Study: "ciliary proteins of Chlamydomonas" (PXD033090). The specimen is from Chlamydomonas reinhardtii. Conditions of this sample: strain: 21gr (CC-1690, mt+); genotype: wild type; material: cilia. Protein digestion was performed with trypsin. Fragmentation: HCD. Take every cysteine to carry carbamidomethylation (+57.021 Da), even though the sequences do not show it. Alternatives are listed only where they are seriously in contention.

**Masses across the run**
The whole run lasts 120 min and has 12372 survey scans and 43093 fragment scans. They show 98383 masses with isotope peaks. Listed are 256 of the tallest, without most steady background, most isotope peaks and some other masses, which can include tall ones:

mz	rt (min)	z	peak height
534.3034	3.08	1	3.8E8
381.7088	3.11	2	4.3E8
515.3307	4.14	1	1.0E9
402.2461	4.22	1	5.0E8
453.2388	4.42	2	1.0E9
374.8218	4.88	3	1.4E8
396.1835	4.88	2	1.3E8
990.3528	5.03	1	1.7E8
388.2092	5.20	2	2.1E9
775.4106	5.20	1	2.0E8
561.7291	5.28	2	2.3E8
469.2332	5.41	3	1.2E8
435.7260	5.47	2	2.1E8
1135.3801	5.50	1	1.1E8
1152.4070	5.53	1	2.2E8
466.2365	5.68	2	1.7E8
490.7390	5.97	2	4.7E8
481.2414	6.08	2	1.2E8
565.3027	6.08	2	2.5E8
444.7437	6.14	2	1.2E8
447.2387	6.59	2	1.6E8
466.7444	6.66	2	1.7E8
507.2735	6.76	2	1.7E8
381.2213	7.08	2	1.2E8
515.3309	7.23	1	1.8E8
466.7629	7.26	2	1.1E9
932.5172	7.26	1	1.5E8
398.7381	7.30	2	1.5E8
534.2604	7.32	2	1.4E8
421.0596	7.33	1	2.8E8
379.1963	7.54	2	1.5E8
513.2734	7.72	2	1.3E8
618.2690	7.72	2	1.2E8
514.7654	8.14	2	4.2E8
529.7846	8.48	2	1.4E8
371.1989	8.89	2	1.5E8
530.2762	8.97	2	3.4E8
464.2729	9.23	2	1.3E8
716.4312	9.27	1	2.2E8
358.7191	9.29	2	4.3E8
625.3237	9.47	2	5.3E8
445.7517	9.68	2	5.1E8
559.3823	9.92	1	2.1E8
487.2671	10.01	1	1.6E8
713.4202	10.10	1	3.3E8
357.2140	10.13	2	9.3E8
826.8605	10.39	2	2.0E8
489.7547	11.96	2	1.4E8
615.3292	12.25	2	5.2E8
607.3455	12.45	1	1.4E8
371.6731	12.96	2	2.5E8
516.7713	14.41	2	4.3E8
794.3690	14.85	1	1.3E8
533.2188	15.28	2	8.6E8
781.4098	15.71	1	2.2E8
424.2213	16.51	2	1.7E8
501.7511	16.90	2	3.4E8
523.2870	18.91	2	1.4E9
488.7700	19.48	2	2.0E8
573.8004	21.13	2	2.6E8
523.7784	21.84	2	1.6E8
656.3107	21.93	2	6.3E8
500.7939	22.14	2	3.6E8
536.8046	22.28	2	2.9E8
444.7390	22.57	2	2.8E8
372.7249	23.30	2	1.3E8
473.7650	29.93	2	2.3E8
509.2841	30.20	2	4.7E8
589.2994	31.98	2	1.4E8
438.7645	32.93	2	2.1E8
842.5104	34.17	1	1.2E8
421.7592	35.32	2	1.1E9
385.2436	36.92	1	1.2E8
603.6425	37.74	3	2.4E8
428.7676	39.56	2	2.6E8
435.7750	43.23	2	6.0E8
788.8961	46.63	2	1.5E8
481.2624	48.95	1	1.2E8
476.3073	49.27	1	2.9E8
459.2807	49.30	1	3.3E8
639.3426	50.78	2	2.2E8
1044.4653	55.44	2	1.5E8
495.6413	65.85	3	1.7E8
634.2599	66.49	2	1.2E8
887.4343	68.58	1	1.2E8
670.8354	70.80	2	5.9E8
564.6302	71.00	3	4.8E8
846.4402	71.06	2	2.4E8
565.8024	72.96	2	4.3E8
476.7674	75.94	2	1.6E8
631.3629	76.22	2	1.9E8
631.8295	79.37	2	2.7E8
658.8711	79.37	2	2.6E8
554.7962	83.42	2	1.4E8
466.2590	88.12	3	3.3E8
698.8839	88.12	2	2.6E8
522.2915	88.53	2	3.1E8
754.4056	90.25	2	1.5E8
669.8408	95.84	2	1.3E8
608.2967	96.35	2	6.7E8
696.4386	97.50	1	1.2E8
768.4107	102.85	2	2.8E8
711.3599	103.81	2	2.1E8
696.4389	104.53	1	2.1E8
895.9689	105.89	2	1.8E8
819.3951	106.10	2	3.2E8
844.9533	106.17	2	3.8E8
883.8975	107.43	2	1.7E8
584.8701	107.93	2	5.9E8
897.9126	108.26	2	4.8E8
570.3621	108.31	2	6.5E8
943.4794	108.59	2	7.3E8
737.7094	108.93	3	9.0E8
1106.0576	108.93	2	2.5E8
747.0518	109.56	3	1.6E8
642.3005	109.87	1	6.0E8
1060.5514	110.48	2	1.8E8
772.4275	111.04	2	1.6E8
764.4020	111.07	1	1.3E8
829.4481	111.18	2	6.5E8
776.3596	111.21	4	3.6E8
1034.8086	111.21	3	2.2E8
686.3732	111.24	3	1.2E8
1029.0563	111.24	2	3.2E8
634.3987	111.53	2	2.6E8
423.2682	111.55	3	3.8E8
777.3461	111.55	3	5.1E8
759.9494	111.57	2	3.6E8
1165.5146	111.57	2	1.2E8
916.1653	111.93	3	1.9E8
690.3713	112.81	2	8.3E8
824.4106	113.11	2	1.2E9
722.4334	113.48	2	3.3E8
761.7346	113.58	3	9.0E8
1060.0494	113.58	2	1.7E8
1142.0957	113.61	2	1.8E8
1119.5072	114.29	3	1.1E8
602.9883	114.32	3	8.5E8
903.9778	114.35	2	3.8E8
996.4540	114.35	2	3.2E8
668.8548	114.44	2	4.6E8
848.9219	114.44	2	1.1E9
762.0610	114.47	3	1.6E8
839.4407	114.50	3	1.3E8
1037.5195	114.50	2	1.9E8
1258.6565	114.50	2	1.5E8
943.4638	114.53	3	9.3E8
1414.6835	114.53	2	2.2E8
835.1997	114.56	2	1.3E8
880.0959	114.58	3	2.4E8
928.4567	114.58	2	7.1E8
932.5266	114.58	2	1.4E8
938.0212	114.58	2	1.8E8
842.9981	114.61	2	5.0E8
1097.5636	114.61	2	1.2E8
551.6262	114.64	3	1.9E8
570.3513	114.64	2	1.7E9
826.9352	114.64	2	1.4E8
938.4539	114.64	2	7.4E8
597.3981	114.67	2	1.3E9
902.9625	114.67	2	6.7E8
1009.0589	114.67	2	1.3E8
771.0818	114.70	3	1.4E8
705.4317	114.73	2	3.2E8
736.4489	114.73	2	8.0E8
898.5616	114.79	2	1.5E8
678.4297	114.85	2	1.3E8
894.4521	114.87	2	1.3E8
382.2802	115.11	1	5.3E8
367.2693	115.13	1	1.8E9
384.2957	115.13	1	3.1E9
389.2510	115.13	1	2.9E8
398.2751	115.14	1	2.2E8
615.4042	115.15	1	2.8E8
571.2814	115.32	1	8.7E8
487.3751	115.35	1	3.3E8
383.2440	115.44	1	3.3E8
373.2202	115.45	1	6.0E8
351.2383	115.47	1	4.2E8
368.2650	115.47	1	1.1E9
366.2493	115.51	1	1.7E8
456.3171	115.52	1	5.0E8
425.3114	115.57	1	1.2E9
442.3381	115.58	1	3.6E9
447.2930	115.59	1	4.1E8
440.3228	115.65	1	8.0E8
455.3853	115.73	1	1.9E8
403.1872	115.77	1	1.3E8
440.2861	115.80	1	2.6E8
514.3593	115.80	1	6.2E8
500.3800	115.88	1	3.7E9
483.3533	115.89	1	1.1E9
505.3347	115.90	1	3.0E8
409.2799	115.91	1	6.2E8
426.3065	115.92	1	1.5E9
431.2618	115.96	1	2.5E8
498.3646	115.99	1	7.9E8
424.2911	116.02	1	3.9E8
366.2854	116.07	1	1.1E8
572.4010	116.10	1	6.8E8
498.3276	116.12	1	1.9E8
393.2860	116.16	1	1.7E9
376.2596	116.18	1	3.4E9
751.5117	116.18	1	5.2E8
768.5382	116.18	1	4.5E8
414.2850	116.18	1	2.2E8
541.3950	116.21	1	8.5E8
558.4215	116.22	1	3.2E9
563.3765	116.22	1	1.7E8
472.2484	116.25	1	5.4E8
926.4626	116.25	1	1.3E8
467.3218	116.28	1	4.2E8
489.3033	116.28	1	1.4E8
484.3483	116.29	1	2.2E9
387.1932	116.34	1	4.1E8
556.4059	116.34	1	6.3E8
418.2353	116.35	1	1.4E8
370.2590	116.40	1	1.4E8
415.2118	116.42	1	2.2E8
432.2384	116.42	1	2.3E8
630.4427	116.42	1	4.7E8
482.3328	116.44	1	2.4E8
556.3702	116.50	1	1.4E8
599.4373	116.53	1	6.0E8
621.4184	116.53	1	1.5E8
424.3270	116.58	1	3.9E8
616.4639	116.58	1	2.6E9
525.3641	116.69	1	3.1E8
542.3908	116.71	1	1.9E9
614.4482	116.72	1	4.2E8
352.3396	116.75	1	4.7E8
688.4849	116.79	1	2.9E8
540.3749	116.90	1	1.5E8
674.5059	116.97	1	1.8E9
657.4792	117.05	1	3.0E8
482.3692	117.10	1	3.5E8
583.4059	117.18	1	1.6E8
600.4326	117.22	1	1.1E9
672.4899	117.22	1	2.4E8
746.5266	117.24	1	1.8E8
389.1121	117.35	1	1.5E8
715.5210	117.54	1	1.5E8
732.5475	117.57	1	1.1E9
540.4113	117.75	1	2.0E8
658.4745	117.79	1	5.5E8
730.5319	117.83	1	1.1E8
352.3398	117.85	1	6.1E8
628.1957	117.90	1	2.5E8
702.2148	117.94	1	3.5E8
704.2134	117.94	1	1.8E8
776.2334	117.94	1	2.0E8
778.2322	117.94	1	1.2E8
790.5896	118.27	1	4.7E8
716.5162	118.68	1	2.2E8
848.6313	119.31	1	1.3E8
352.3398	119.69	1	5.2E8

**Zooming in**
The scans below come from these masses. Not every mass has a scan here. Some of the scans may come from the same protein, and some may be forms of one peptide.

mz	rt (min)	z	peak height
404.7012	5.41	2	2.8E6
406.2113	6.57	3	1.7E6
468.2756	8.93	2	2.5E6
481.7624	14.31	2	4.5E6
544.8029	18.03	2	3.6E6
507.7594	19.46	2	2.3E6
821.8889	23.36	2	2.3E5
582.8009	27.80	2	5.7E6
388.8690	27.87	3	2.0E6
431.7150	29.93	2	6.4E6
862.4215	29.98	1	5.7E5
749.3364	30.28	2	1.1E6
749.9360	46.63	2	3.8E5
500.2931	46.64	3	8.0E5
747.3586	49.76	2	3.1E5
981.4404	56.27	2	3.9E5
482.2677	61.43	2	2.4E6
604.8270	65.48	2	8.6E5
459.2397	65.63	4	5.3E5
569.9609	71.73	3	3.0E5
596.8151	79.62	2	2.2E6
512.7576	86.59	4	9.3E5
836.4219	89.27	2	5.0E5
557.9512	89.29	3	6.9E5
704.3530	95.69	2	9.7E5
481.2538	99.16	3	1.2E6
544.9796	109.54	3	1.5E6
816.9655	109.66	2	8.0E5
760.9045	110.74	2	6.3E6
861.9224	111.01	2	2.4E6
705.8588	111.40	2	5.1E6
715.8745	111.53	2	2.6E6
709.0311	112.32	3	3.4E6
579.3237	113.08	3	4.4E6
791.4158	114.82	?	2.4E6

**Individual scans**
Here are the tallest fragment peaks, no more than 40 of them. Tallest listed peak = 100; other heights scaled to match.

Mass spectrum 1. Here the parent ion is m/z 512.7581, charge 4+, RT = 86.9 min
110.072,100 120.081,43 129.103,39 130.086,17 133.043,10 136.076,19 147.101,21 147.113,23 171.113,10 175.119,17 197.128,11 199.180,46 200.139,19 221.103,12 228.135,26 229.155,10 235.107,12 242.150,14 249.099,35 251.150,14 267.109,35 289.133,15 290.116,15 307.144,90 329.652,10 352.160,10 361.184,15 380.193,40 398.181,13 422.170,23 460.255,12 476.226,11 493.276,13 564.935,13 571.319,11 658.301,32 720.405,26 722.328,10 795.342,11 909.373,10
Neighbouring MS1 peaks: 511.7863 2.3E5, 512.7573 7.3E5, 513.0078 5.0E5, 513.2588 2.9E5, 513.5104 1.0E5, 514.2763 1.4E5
Call: IIEHLNIADFSHHVDCK (prob. 99%)
Fragment ions:
110.072 → Imm-H
120.081 → Imm-F
129.103 → y1-18
130.086 → y1-17
133.043 → Imm-C(cam)
147.113 → y1
199.180 → a2
200.139 → internal LN-28
228.135 → internal LN
235.107 → internal FS
249.099 → internal EH-18
251.150 → internal HL
267.109 → internal EH
289.133 → y2-18
290.116 → y2-17
307.144 → y2
329.652 → y5^2+
352.160 → internal HVD
380.193 → internal IEH
398.181 → y6^2+
422.170 → y3
493.276 → b4
564.935 → y14^3+
658.301 → y5
720.405 → b6

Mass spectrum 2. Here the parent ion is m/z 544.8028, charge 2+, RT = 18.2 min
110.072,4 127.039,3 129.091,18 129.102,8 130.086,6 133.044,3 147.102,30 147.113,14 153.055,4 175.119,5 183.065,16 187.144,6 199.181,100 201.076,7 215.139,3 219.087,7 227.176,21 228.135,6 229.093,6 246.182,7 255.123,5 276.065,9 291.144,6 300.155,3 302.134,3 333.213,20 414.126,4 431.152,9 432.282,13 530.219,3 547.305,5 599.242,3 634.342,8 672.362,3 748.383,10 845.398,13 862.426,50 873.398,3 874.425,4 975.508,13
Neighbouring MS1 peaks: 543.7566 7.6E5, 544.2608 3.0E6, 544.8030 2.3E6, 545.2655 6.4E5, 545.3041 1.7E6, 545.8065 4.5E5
Call: IINNSDVSVK (prob. 99%)
Fragment ions:
129.102 → y1-18
130.086 → y1-17
147.113 → y1
199.181 → a2
227.176 → b2
228.135 → internal IN
229.093 → internal NN
246.182 → y2
302.134 → internal SDV
333.213 → y3
431.152 → internal NNSD
432.282 → y4
547.305 → y5
634.342 → y6
748.383 → y7
845.398 → y8-17
862.426 → y8
975.508 → y9

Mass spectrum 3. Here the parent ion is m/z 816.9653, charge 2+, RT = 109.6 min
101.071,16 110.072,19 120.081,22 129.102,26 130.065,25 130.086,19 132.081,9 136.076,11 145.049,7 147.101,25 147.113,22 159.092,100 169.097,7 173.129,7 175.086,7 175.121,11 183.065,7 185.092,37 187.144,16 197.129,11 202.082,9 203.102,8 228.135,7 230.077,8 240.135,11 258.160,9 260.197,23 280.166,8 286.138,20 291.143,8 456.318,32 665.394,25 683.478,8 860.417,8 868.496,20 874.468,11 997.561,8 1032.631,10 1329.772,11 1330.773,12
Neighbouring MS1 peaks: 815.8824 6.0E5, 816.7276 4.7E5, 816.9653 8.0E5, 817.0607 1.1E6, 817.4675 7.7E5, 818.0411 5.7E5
Call: TTTPSLSFDKVPVLK (prob. 90%)
Fragment ions:
120.081 → Imm-F
129.102 → y1-18
130.086 → y1-17
147.113 → y1
185.092 → b2-18
203.102 → b2
260.197 → y2
286.138 → b3-18
456.318 → y4
665.394 → y12^2+
683.478 → y6
1329.772 → y12
1330.773 → y12 M+1

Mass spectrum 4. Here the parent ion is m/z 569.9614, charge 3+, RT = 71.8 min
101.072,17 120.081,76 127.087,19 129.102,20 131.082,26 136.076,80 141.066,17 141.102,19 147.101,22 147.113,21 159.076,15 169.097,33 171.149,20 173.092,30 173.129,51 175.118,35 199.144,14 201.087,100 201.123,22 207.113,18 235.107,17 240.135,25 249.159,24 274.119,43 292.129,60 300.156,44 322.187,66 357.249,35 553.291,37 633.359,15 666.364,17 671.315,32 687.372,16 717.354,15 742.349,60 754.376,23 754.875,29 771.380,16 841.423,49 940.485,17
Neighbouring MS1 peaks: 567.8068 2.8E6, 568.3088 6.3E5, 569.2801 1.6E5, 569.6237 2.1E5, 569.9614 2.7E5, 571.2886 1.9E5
Call: FSGAPAAGPGLDIGHSPR selected as M+1 (prob. 75%); or none of these (prob. 25%)
Fragment ions:
120.081 → Imm-F
175.118 → y1
207.113 → a2
235.107 → b2
240.135 → internal APA
274.119 → b3-18
292.129 → b3
553.291 → y5
666.364 → y6

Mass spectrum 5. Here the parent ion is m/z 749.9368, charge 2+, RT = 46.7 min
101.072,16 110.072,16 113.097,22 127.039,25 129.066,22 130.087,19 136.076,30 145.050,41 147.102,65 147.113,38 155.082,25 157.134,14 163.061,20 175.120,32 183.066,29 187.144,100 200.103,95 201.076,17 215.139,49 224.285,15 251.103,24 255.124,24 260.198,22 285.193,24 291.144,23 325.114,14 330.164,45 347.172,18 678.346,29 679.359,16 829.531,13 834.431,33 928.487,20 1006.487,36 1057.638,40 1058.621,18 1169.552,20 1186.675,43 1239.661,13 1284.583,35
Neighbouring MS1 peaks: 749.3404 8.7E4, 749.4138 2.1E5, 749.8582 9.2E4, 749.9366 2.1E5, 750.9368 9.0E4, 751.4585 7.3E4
Call: GAAIETQTRPLTIK (prob. 99%)
Fragment ions:
101.072 → a2
129.066 → b2
130.087 → y1-17
147.113 → y1
200.103 → b3
260.198 → y2
928.487 → b9
1057.638 → y9
1186.675 → y10
1239.661 → b12

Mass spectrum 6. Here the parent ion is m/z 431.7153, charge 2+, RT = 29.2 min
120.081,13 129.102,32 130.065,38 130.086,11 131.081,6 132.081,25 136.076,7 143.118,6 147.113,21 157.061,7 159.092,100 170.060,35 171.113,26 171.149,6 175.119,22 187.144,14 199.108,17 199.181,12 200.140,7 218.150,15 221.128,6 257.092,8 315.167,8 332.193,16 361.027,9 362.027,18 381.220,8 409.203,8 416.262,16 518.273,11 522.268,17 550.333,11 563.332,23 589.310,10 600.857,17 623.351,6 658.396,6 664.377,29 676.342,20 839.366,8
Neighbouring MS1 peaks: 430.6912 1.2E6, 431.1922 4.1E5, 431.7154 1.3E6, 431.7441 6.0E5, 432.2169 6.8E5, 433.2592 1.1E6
Call: WSAWNAK (prob. 99%)
Fragment ions:
129.102 → y1-18
130.086 → y1-17
147.113 → y1
159.092 → Imm-W
200.140 → y2-18
218.150 → y2
315.167 → y3-17
332.193 → y3
518.273 → y4
589.310 → y5
676.342 → y6

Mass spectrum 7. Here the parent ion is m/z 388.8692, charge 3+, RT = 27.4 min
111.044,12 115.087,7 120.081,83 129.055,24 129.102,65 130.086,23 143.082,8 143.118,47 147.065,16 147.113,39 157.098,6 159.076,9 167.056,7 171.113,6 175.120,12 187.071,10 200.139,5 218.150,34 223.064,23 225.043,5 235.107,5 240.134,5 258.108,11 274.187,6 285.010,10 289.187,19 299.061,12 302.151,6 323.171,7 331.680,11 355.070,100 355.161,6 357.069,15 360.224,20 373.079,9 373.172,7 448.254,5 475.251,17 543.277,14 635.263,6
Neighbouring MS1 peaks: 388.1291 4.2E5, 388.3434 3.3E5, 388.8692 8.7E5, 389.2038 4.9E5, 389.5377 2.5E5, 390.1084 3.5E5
Call: GLKEDFDAAAK (prob. 99%)
Fragment ions:
115.087 → internal AA-28
120.081 → Imm-F
129.102 → y1-18
130.086 → y1-17
143.082 → internal AA
143.118 → a2
147.113 → y1
159.076 → internal DA-28
171.113 → b2
187.071 → internal DA
200.139 → y2-18
218.150 → y2
258.108 → internal DAA
289.187 → y3
355.161 → internal KED-18
360.224 → y4
373.172 → internal KED
475.251 → y5
543.277 → b5

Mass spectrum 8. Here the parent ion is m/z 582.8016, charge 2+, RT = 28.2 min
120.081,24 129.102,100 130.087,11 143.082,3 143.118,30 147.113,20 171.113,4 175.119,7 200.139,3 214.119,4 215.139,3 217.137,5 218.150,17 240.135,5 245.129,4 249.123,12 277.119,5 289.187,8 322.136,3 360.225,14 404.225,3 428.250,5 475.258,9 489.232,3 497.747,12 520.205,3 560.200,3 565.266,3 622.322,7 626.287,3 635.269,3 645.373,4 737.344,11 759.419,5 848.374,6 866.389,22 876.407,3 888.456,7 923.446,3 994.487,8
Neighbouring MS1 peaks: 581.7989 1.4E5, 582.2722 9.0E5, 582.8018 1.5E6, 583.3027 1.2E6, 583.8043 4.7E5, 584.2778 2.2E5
The same neutral mass as scan 7, at another charge. The peaks in common include scan 7's b2, y1, y2, y3, y4 and y5.
Call: GLKEDFDAAAK (prob. 99%)
Fragment ions:
120.081 → Imm-F
129.102 → y1-18
130.087 → y1-17
143.082 → internal AA
143.118 → a2
147.113 → y1
171.113 → b2
200.139 → y2-18
214.119 → internal AAA
218.150 → y2
289.187 → y3
360.225 → y4
428.250 → b4
475.258 → y5
489.232 → y9-17^2+
497.747 → y9^2+
622.322 → y6
737.344 → y7
848.374 → y8-18
866.389 → y8
876.407 → b8
994.487 → y9

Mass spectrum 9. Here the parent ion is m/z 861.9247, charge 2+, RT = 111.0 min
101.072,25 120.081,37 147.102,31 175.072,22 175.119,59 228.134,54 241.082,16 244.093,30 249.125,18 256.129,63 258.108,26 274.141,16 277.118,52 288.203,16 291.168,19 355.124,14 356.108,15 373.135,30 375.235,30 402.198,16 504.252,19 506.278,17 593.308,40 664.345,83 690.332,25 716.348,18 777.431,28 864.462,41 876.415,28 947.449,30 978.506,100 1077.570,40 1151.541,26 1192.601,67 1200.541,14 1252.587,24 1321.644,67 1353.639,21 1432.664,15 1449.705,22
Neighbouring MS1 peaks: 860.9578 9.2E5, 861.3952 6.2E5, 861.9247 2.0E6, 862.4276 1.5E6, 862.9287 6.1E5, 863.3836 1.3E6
Call: SSVQEDVNSIASMSLR (prob. 99%)
Fragment ions:
101.072 → Imm-Q
175.072 → b2
175.119 → y1
228.134 → internal VQ
256.129 → b3-18
258.108 → internal QE
274.141 → b3
288.203 → y2
355.124 → internal QED-18
373.135 → internal QED
375.235 → y3
402.198 → b4
506.278 → y4
593.308 → y5
664.345 → y6
716.348 → y13-18^2+
777.431 → y7
864.462 → y8
978.506 → y9
1077.570 → y10
1192.601 → y11
1200.541 → b12-17
1321.644 → y12
1432.664 → y13-17
1449.705 → y13

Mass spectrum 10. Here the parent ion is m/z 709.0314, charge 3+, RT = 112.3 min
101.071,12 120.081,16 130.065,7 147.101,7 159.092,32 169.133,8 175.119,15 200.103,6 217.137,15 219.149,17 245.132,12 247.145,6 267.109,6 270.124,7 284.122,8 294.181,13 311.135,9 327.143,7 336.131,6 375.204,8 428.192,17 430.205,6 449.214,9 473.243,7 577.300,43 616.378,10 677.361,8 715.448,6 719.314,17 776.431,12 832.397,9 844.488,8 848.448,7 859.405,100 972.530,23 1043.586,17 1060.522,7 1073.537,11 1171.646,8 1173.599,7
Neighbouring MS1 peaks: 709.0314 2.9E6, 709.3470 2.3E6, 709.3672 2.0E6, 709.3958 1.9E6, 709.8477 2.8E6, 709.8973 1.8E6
Call: EHSLPLVINNCSAIPADFK (prob. 90%)
Fragment ions:
120.081 → Imm-F
267.109 → b2
284.122 → internal PAD
294.181 → y2
336.131 → b3-18
449.214 → b4-18
577.300 → y5
677.361 → b6
776.431 → b7
848.448 → y8

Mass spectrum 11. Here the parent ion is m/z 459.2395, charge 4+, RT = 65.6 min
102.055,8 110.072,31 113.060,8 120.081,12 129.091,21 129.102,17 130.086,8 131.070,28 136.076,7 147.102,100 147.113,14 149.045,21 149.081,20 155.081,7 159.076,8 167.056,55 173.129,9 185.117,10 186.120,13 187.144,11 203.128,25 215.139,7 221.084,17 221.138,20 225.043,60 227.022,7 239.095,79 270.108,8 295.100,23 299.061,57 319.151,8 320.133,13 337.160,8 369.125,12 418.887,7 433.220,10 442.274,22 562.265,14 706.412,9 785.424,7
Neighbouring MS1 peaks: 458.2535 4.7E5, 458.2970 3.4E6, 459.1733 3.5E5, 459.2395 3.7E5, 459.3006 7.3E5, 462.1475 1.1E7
Call: QAHLEPGDSLTAHVMVK selected as M+1 (prob. 85%); or none of these (prob. 15%)
Fragment ions:
102.055 → Imm-E
110.072 → Imm-H
129.102 → y1-18
130.086 → y1-17
147.113 → y1
319.151 → b3-18
320.133 → b3-17
337.160 → b3
418.887 → y12^3+
433.220 → b4-17
562.265 → b5-17
785.424 → y7

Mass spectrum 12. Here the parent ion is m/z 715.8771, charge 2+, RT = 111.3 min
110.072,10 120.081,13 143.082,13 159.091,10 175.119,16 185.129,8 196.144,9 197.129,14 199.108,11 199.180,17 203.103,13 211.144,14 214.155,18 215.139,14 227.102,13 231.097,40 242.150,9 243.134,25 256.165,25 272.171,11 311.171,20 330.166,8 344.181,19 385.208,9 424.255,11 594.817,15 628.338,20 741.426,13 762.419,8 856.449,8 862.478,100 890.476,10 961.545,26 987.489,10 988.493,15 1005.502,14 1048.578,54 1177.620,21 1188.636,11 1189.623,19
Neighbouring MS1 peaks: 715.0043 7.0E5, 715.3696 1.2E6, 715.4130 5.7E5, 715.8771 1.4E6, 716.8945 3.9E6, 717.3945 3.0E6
Call: TELVMDIPGVAER selected as M+1 (prob. 99%)
Fragment ions:
175.119 → y1
203.103 → a2
231.097 → b2
344.181 → b3
628.338 → y6
741.426 → y7
856.449 → y8
987.489 → y9
988.493 → y9 M+1

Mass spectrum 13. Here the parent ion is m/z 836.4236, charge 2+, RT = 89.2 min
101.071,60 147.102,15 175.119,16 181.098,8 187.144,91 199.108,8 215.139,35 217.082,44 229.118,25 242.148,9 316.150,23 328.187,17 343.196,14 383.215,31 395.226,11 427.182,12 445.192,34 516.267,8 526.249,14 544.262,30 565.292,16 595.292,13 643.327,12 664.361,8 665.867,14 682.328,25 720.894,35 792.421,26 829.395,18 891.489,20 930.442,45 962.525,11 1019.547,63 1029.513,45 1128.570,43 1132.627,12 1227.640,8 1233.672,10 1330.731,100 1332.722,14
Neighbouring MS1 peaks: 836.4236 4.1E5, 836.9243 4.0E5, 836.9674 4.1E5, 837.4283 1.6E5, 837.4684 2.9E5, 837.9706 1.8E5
Call: SEVEVVVTFSPDHAR (prob. 99%)
Fragment ions:
175.119 → y1
217.082 → b2
316.150 → b3
328.187 → internal VEV
383.215 → y3
427.182 → b4-18
445.192 → b4
516.267 → a5
526.249 → b5-18
544.262 → b5
595.292 → y5
643.327 → b6
682.328 → y6
829.395 → y7
930.442 → y8
1029.513 → y9
1128.570 → y10
1227.640 → y11

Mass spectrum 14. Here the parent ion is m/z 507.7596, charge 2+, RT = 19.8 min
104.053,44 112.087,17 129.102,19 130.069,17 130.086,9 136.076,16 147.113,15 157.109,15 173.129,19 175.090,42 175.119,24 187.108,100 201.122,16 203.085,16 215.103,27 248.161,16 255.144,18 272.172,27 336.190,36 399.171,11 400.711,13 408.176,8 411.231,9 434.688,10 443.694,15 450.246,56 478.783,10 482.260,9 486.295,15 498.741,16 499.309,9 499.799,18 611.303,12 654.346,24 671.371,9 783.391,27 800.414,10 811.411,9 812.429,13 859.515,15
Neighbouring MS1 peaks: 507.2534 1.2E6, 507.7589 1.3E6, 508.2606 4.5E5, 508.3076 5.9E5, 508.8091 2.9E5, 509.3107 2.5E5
Call: DVEGWRPR (prob. 99%)
Fragment ions:
112.087 → Imm-R-17
157.109 → y1-18
175.119 → y1
187.108 → a2
215.103 → b2
255.144 → y2-17
272.172 → y2
336.190 → y5^2+
400.711 → y6^2+
450.246 → y7^2+
654.346 → y5-17
671.371 → y5
783.391 → y6-17
800.414 → y6

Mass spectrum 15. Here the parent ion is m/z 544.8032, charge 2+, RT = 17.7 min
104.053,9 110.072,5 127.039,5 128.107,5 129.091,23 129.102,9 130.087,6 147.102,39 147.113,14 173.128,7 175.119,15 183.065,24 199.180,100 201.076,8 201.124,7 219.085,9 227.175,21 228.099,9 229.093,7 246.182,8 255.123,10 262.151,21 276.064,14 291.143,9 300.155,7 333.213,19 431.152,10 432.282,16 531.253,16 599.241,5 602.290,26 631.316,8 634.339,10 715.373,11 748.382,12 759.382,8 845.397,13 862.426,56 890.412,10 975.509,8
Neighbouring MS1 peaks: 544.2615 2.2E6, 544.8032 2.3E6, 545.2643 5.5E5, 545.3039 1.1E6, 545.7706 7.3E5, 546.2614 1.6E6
Same precursor as scan 2. Recurring here: scan 2's y1, y2, y3, y4, y6, y7, y8 and y9.
Call: IINNSDVSVK (prob. 99%)
Fragment ions:
129.102 → y1-18
130.087 → y1-17
147.113 → y1
199.180 → a2
227.175 → b2
229.093 → internal NN
246.182 → y2
333.213 → y3
431.152 → internal NNSD
432.282 → y4
634.339 → y6
748.382 → y7
845.397 → y8-17
862.426 → y8
975.509 → y9

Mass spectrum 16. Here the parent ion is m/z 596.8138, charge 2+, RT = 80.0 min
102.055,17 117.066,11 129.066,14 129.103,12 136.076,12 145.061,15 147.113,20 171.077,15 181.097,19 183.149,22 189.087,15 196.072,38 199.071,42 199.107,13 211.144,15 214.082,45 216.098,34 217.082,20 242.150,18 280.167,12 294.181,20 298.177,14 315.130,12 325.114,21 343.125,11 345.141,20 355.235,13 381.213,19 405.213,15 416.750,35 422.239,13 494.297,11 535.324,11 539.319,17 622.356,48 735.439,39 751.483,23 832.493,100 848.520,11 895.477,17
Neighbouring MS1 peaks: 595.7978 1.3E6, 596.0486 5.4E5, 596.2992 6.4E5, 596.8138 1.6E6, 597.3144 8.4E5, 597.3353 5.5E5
Call: GSSEPLSLQFK (prob. 99%)
Fragment ions:
102.055 → Imm-E
117.066 → a2
129.103 → y1-18
145.061 → b2
147.113 → y1
183.149 → internal PL-28
189.087 → internal SE-28
199.071 → internal SE-18
211.144 → internal PL
214.082 → b3-18
217.082 → internal SE
242.150 → internal LQ
280.167 → internal PLS-18
294.181 → y2
298.177 → internal PLS
343.125 → b4-18
405.213 → y3-17
416.750 → y7^2+
422.239 → y3
535.324 → y4
539.319 → internal PLSLQ
622.356 → y5
735.439 → y6
832.493 → y7
Probably co-isolated: TNEILQIYAK/2 at m/z 596.83, with b2 216.098, b3 345.141, y3 381.213, y4 494.297, y7 848.520

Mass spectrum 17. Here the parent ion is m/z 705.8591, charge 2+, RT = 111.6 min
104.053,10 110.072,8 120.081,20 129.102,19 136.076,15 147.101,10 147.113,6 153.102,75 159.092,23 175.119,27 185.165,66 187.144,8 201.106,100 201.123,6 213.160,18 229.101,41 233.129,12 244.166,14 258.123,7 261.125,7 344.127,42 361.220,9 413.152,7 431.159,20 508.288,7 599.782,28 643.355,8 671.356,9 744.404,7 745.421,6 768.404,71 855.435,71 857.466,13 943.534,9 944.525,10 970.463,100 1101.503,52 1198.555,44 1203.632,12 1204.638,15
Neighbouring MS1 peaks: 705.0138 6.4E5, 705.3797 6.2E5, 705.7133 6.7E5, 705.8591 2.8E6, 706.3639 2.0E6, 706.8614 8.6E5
Call: VLPMDSPYFSVR (prob. 99%)
Fragment ions:
104.053 → Imm-M
120.081 → Imm-F
136.076 → Imm-Y
175.119 → y1
185.165 → a2
201.106 → internal PM-28
213.160 → b2
229.101 → internal PM
233.129 → internal PY-28
261.125 → internal PY
344.127 → internal PMD
361.220 → y3
431.159 → internal PMDS
508.288 → y4
599.782 → y10^2+
671.356 → y5
768.404 → y6
855.435 → y7
970.463 → y8
1101.503 → y9
1198.555 → y10

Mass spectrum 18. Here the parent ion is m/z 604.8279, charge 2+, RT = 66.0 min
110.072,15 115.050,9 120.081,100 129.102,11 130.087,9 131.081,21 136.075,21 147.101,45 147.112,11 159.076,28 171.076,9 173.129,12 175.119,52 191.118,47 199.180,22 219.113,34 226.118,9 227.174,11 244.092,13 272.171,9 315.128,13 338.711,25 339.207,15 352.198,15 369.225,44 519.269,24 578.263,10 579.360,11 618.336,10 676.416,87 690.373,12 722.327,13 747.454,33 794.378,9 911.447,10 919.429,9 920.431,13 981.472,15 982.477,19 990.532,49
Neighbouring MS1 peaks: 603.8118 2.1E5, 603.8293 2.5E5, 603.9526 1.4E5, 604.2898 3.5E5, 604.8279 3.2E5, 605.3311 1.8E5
Call: FAGGEAPPLPPR (prob. 99%)
Fragment ions:
115.050 → internal GG
120.081 → Imm-F
175.119 → y1
191.118 → a2
219.113 → b2
244.092 → internal GGE
272.171 → y2
315.128 → internal AGGE
338.711 → y6^2+
352.198 → y3-17
369.225 → y3
579.360 → y5
676.416 → y6
747.454 → y7
990.532 → y10

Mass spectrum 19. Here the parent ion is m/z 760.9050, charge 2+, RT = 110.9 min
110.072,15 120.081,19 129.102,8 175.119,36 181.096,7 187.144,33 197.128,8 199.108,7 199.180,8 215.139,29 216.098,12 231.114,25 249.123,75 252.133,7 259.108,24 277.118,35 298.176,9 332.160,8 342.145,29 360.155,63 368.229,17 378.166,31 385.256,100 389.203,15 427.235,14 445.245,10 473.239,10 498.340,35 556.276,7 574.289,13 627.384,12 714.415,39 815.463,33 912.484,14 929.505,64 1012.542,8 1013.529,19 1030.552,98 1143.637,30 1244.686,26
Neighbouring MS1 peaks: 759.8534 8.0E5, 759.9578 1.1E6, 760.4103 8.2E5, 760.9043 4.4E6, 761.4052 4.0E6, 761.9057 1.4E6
Call: EFTLTNTSEIPLR (prob. 99%)
Fragment ions:
120.081 → Imm-F
175.119 → y1
187.144 → internal TL-28
197.128 → internal TL-18
215.139 → internal TL
216.098 → internal TN
249.123 → a2
259.108 → b2-18
277.118 → b2
360.155 → b3-18
368.229 → y3-17
378.166 → b3
385.256 → y3
473.239 → b4-18
498.340 → y4
574.289 → b5-18
627.384 → y5
714.415 → y6
815.463 → y7
912.484 → y8-17
929.505 → y8
1012.542 → y9-18
1013.529 → y9-17
1030.552 → y9
1143.637 → y10
1244.686 → y11

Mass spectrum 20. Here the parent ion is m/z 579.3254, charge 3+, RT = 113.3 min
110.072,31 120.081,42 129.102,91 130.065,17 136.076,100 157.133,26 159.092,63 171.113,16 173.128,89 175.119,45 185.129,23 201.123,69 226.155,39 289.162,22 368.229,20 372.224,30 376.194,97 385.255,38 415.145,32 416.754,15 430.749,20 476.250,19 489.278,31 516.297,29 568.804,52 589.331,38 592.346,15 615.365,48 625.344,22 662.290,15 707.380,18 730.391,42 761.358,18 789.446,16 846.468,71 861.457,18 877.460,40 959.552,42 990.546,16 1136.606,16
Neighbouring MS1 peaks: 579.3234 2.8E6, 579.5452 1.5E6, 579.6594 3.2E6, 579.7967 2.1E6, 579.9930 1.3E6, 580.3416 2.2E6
Call: PKPPPTQLFDVMPIR (prob. 99%)
Fragment ions:
120.081 → Imm-F
175.119 → y1
226.155 → b2
368.229 → y3-17
385.255 → y3
516.297 → y4
615.365 → y5
707.380 → y12^2+
730.391 → y6
877.460 → y7
990.546 → y8

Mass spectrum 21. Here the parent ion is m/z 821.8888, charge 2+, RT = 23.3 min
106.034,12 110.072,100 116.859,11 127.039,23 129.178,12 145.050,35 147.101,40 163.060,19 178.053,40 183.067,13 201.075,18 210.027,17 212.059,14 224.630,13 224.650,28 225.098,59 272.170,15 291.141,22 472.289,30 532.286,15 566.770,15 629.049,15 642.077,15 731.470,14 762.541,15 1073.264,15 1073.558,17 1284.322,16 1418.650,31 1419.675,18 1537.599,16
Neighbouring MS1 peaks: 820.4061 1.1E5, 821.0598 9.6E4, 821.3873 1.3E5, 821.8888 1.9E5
Call: HSMGSAAASTPGDISPR selected as M+1 (prob. 60%); or none of these (prob. 40%)
Fragment ions:
110.072 → Imm-H
225.098 → b2
272.170 → y2
472.289 → y4

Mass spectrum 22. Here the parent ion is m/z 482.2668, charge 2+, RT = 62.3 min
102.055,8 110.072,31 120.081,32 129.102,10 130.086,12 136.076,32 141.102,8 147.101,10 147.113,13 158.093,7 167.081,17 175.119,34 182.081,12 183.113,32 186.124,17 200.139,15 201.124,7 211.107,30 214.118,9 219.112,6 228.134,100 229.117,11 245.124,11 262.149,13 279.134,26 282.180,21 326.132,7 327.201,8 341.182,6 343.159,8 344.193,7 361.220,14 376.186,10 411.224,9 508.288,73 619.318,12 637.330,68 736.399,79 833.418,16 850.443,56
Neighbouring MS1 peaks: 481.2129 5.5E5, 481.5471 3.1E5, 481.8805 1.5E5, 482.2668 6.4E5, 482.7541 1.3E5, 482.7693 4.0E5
Call: INVEFVSR (prob. 99%)
Fragment ions:
102.055 → Imm-E
120.081 → Imm-F
158.093 → y1-17
175.119 → y1
186.124 → internal NV-28
200.139 → a2
201.124 → internal VE-28
211.107 → b2-17
214.118 → internal NV
228.134 → b2
229.117 → internal VE
245.124 → y2-17
262.149 → y2
327.201 → b3
343.159 → internal NVE
344.193 → y3-17
361.220 → y3
376.186 → internal VEF
508.288 → y4
619.318 → y5-18
637.330 → y5
736.399 → y6
833.418 → y7-17
850.443 → y7

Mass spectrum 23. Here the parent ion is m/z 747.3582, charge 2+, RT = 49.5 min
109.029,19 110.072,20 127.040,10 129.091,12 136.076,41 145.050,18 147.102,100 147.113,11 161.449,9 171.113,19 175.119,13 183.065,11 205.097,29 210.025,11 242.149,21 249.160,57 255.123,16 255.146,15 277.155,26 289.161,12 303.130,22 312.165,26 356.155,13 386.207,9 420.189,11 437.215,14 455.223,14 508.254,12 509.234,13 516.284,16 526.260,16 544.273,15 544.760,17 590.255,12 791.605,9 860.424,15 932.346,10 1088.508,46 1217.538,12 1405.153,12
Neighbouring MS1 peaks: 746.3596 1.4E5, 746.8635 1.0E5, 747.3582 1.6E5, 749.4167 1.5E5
Call: YLEPMSQEQVGGR (prob. 95%)
Fragment ions:
136.076 → Imm-Y
175.119 → y1
249.160 → a2
277.155 → b2
289.161 → y3
516.284 → y5
544.760 → y10^2+
860.424 → y8
1088.508 → y10
1217.538 → y11

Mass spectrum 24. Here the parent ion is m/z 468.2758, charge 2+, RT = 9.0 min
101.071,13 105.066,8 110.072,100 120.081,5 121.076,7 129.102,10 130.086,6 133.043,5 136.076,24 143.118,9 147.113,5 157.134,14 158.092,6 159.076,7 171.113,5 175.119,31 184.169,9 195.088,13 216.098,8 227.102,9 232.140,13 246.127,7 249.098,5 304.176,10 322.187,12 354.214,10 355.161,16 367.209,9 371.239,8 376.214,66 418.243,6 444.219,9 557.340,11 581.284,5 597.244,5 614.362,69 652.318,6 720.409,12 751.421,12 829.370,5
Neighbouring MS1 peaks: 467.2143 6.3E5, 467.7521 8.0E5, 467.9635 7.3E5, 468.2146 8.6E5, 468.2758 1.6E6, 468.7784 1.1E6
Call: ALHGSVPVR (prob. 99%)
Fragment ions:
110.072 → Imm-H
157.134 → a2
158.092 → y1-17
175.119 → y1
195.088 → internal HG
304.176 → b3-18
322.187 → b3
354.214 → y3-17
367.209 → y7-18^2+
371.239 → y3
376.214 → y7^2+
557.340 → y5
614.362 → y6
751.421 → y7

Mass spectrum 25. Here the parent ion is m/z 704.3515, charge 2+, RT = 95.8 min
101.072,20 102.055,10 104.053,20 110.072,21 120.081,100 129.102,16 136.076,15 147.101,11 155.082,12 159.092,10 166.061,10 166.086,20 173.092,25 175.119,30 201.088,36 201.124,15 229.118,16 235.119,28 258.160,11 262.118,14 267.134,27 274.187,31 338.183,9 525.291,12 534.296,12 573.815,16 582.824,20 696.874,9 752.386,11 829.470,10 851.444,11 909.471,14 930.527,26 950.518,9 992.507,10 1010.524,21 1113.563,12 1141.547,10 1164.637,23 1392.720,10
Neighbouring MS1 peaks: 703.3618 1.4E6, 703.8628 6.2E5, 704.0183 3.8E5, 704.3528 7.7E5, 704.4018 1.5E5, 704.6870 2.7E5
Call: GVLRPGEAETMTF (prob. 80%); or none of these (prob. 20%)
Fragment ions:
102.055 → Imm-E
104.053 → Imm-M
120.081 → Imm-F
129.102 → a2
166.086 → y1
267.134 → y2
909.471 → b9
992.507 → b10-18
1010.524 → b10
1113.563 → a11
1141.547 → b11

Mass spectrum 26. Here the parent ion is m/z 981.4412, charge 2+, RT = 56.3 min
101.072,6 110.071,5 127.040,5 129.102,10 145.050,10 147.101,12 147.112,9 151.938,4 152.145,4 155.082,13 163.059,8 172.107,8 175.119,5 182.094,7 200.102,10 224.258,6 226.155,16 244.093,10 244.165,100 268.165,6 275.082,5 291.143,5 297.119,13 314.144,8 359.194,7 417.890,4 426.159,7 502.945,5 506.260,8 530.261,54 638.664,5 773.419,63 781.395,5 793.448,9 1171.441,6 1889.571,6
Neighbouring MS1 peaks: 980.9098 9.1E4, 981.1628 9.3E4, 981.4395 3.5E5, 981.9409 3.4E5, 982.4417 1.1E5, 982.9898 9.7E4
Call: QANEGDCNTAQPGIFDPK (prob. 90%)
Fragment ions:
101.072 → a1
129.102 → y1-18
147.112 → y1
155.082 → internal PG
172.107 → a2
182.094 → b2-18
200.102 → b2
226.155 → y2-18
244.093 → internal NE
244.165 → y2
268.165 → internal PGI
275.082 → internal CN
297.119 → b3-17
314.144 → b3
359.194 → y3
426.159 → b4-17
506.260 → y4
530.261 → internal PGIFD
773.419 → y7
1171.441 → b11-18

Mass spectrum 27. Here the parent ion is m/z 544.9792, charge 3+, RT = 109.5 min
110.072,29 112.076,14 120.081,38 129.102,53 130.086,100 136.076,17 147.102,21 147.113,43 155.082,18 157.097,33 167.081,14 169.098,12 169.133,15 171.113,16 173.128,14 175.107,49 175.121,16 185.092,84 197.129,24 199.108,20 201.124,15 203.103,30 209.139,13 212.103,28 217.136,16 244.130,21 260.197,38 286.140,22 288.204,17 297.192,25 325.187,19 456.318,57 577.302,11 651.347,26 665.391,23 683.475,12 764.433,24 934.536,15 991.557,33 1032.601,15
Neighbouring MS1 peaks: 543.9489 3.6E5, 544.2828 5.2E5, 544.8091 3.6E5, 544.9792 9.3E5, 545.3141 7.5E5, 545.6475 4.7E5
The same neutral mass as scan 3, in a different charge state and at about the same time. The peaks in common include that scan's b2, y1, y2, y4, y6 and y12^2+.
Call: TTTPSLSFDKVPVLK (prob. 99%)
Fragment ions:
120.081 → Imm-F
129.102 → y1-18
130.086 → y1-17
147.113 → y1
169.133 → internal VP-28
171.113 → internal TP-28
173.128 → internal SL-28
175.107 → a2
185.092 → b2-18
197.129 → internal VP
199.108 → internal TP
201.124 → internal SL
203.103 → b2
244.130 → internal DK
260.197 → y2
286.140 → b3-18
456.318 → y4
665.391 → y12^2+
683.475 → y6
1032.601 → y9

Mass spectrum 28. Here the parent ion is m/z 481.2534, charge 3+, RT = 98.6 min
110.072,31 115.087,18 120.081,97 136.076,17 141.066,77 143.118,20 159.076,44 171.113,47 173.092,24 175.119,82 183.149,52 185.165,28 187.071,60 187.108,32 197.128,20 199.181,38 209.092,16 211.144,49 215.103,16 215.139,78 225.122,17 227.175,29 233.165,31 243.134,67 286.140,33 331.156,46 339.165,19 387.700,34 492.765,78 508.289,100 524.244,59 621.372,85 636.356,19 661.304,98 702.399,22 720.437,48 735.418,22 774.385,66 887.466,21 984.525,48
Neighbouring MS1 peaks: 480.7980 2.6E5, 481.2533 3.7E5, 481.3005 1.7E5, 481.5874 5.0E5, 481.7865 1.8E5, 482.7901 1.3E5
Call: ADVATPLLHFSDR (prob. 99%)
Fragment ions:
110.072 → Imm-H
120.081 → Imm-F
143.118 → internal VA-28
159.076 → a2
171.113 → internal VA
173.092 → internal AT
175.119 → y1
183.149 → internal PL-28
187.071 → b2
187.108 → internal DV-28
199.181 → internal LL-28
211.144 → internal PL
215.103 → internal DV
227.175 → internal LL
286.140 → b3
331.156 → y5^2+
339.165 → b4-18
387.700 → y6^2+
492.765 → y8^2+
524.244 → y4
661.304 → y5
774.385 → y6
887.466 → y7
984.525 → y8

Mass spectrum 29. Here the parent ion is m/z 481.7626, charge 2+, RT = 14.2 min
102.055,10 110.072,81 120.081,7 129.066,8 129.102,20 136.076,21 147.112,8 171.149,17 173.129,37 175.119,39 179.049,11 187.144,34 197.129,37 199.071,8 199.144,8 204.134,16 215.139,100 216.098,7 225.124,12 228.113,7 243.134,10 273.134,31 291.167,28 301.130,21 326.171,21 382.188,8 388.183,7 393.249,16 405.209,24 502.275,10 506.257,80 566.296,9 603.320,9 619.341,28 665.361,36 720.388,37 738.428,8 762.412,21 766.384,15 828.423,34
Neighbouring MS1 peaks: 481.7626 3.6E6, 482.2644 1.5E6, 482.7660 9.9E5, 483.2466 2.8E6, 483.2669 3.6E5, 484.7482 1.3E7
Call: ELTLTNSGK (prob. 99%)
Fragment ions:
102.055 → a1
129.102 → y1-18
147.112 → y1
204.134 → y2
215.139 → a2
216.098 → internal TN
225.124 → b2-18
243.134 → b2
291.167 → y3
326.171 → b3-18
388.183 → y4-17
405.209 → y4
506.257 → y5
619.341 → y6
720.388 → y7

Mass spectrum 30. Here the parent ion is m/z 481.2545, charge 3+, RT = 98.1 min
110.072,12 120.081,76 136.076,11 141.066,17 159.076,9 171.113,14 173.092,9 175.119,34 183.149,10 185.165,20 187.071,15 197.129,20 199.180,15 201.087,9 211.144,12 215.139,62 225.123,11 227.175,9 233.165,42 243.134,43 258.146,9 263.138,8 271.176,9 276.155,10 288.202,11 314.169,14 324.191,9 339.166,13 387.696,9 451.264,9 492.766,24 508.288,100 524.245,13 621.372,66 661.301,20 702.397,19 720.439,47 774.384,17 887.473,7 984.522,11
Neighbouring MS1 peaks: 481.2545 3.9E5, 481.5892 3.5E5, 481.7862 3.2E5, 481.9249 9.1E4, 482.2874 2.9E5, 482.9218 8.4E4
The same precursor as scan 28. Recurring here: scan 28's y1, y4, y5, y6, y6^2+, y7, y8 and y8^2+.
Call: ADVATPLLHFSDR (prob. 99%)
Fragment ions:
110.072 → Imm-H
120.081 → Imm-F
159.076 → a2
175.119 → y1
187.071 → b2
258.146 → a3
339.166 → b4-18
387.696 → y6^2+
492.766 → y8^2+
524.245 → y4
661.301 → y5
774.384 → y6
887.473 → y7
984.522 → y8

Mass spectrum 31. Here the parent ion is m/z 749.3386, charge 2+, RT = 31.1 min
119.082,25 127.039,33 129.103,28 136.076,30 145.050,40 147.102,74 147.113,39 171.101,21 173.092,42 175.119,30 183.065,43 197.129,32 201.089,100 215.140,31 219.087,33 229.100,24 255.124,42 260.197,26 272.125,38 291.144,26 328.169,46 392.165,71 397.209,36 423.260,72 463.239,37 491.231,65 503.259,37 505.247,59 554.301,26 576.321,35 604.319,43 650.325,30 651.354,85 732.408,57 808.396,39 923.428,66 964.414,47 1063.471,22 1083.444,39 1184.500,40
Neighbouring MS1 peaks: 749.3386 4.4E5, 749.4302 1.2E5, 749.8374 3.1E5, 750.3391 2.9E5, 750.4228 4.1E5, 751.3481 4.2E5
Call: EALTCN[+0.9840]GTFGNNAK (prob. 99%)
Fragment ions:
129.103 → y1-18
147.113 → y1
173.092 → a2
201.089 → b2
397.209 → b4-18
503.259 → y5
650.325 → y6
808.396 → y8
923.428 → y9
1083.444 → y10
1184.500 → y11

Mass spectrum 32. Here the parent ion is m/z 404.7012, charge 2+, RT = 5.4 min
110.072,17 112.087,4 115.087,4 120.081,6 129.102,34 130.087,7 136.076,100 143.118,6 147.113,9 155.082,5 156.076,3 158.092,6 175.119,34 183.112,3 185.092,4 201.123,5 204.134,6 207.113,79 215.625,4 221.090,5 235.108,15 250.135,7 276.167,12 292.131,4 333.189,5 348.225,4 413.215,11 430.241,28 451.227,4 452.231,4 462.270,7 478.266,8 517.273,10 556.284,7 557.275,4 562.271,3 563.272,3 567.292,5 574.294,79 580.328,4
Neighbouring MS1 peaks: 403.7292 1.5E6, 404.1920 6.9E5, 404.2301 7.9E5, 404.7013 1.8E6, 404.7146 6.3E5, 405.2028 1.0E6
Call: AYGSPSAR (prob. 99%)
Fragment ions:
112.087 → Imm-R-17
136.076 → Imm-Y
158.092 → y1-17
175.119 → y1
185.092 → internal SP
207.113 → a2
215.625 → y4^2+
221.090 → internal YG
235.108 → b2
250.135 → y5-18^2+
292.131 → b3
333.189 → y3
413.215 → y4-17
430.241 → y4
517.273 → y5
556.284 → y6-18
557.275 → y6-17
574.294 → y6

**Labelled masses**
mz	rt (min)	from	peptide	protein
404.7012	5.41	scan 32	AYGSPSAR	Uncharacterized protein (A0A2K3D2K7)
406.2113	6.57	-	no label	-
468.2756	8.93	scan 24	ALHGSVPVR	Uncharacterized protein (A0A2K3D2K7)
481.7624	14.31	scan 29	ELTLTNSGK	Uncharacterized protein (A0A2K3E6E5)
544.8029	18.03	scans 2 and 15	IINNSDVSVK	Uncharacterized protein (A0A2K3E6E5)
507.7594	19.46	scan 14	DVEGWRPR	Uncharacterized protein (A0A2K3E6E5)
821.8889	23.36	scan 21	HSMGSAAASTPGDISPR selected as M+1 (uncertain)	Uncharacterized protein (A0A2K3D2K7), if the peptide is right
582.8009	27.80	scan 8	GLKEDFDAAAK	Uncharacterized protein (A8JGS4)
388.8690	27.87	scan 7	GLKEDFDAAAK	Uncharacterized protein (A8JGS4)
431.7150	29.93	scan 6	WSAWNAK	Uncharacterized protein (A8JGS4)
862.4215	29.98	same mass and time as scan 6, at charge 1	WSAWNAK	Uncharacterized protein (A8JGS4)
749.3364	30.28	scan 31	EALTCN[+0.9840]GTFGNNAK	Uncharacterized protein (A0A2K3E6E5)
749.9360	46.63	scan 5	GAAIETQTRPLTIK	Uncharacterized protein (A0A2K3E6E5)
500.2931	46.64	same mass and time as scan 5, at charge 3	GAAIETQTRPLTIK	Uncharacterized protein (A0A2K3E6E5)
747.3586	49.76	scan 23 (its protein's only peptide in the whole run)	YLEPMSQEQVGGR	Uncharacterized protein (A0A2K3DY60) (rests on one peptide)
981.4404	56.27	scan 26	QANEGDCNTAQPGIFDPK	Uncharacterized protein (A8JGS4)
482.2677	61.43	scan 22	INVEFVSR	Uncharacterized protein (A0A2K3E6E5)
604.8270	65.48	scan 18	FAGGEAPPLPPR	Uncharacterized protein (A0A2K3D2K7)
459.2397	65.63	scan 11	QAHLEPGDSLTAHVMVK selected as M+1	Uncharacterized protein (A0A2K3E6E5)
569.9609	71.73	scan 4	FSGAPAAGPGLDIGHSPR selected as M+1 (uncertain)	Uncharacterized protein (A0A2K3D2K7), if the peptide is right
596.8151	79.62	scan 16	GSSEPLSLQFK	Uncharacterized protein (A0A2K3E6E5)
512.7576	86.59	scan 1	IIEHLNIADFSHHVDCK	Uncharacterized protein (A0A2K3E6E5)
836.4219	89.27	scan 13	SEVEVVVTFSPDHAR	Uncharacterized protein (A0A2K3E6E5)
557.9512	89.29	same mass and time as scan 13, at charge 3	SEVEVVVTFSPDHAR	Uncharacterized protein (A0A2K3E6E5)
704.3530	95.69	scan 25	GVLRPGEAETMTF (uncertain)	Uncharacterized protein (A0A2K3E6E5), if the peptide is right
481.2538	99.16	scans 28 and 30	ADVATPLLHFSDR	Uncharacterized protein (A0A2K3E6E5)
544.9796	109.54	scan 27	TTTPSLSFDKVPVLK	Uncharacterized protein (A0A2K3E6E5)
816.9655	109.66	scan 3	TTTPSLSFDKVPVLK	Uncharacterized protein (A0A2K3E6E5)
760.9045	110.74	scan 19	EFTLTNTSEIPLR	Uncharacterized protein (A0A2K3E6E5)
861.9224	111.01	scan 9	SSVQEDVNSIASMSLR	Uncharacterized protein (A0A2K3E6E5)
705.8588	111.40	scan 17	VLPMDSPYFSVR	Uncharacterized protein (A0A2K3E6E5)
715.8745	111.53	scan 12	TELVMDIPGVAER selected as M+1	Uncharacterized protein (A0A2K3E6E5)
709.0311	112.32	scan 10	EHSLPLVINNCSAIPADFK	Uncharacterized protein (A0A2K3E6E5)
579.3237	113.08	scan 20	PKPPPTQLFDVMPIR	Uncharacterized protein (A0A2K3E6E5)
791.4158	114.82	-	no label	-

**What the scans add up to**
- Scans 1, 2, 3, 5, 9, 10, 11, 12, 13, 14, 15, 16, 17, 19, 20, 22, 27, 28, 29, 30 and 31: 18 peptides of Uncharacterized protein (CHLRE_01g025400v5, A0A2K3E6E5). These scans cover residues 53-60, 63-79, 123-134, 315-324, 422-436, 552-562, 591-603, 635-642, 649-661, 793-826, 842-858, 998-1011, 1023-1035, 1046-1059, 1179-1194, 1198-1212 and 1283-1291 of its 4929 residues. Scan 25 may belong here too.
- Scans 6, 7, 8 and 26: 3 peptides of Uncharacterized protein (CHLRE_02g118850v5, A8JGS4). These scans cover residues 2-12, 36-53 and 58-64 of its 90 residues.
- Scans 18, 24 and 32: 3 peptides of Uncharacterized protein (CHLRE_12g511350v5, A0A2K3D2K7). These scans cover residues 128-135, 553-564 and 779-787 of its 931 residues. Scans 4 and 21 may belong here too.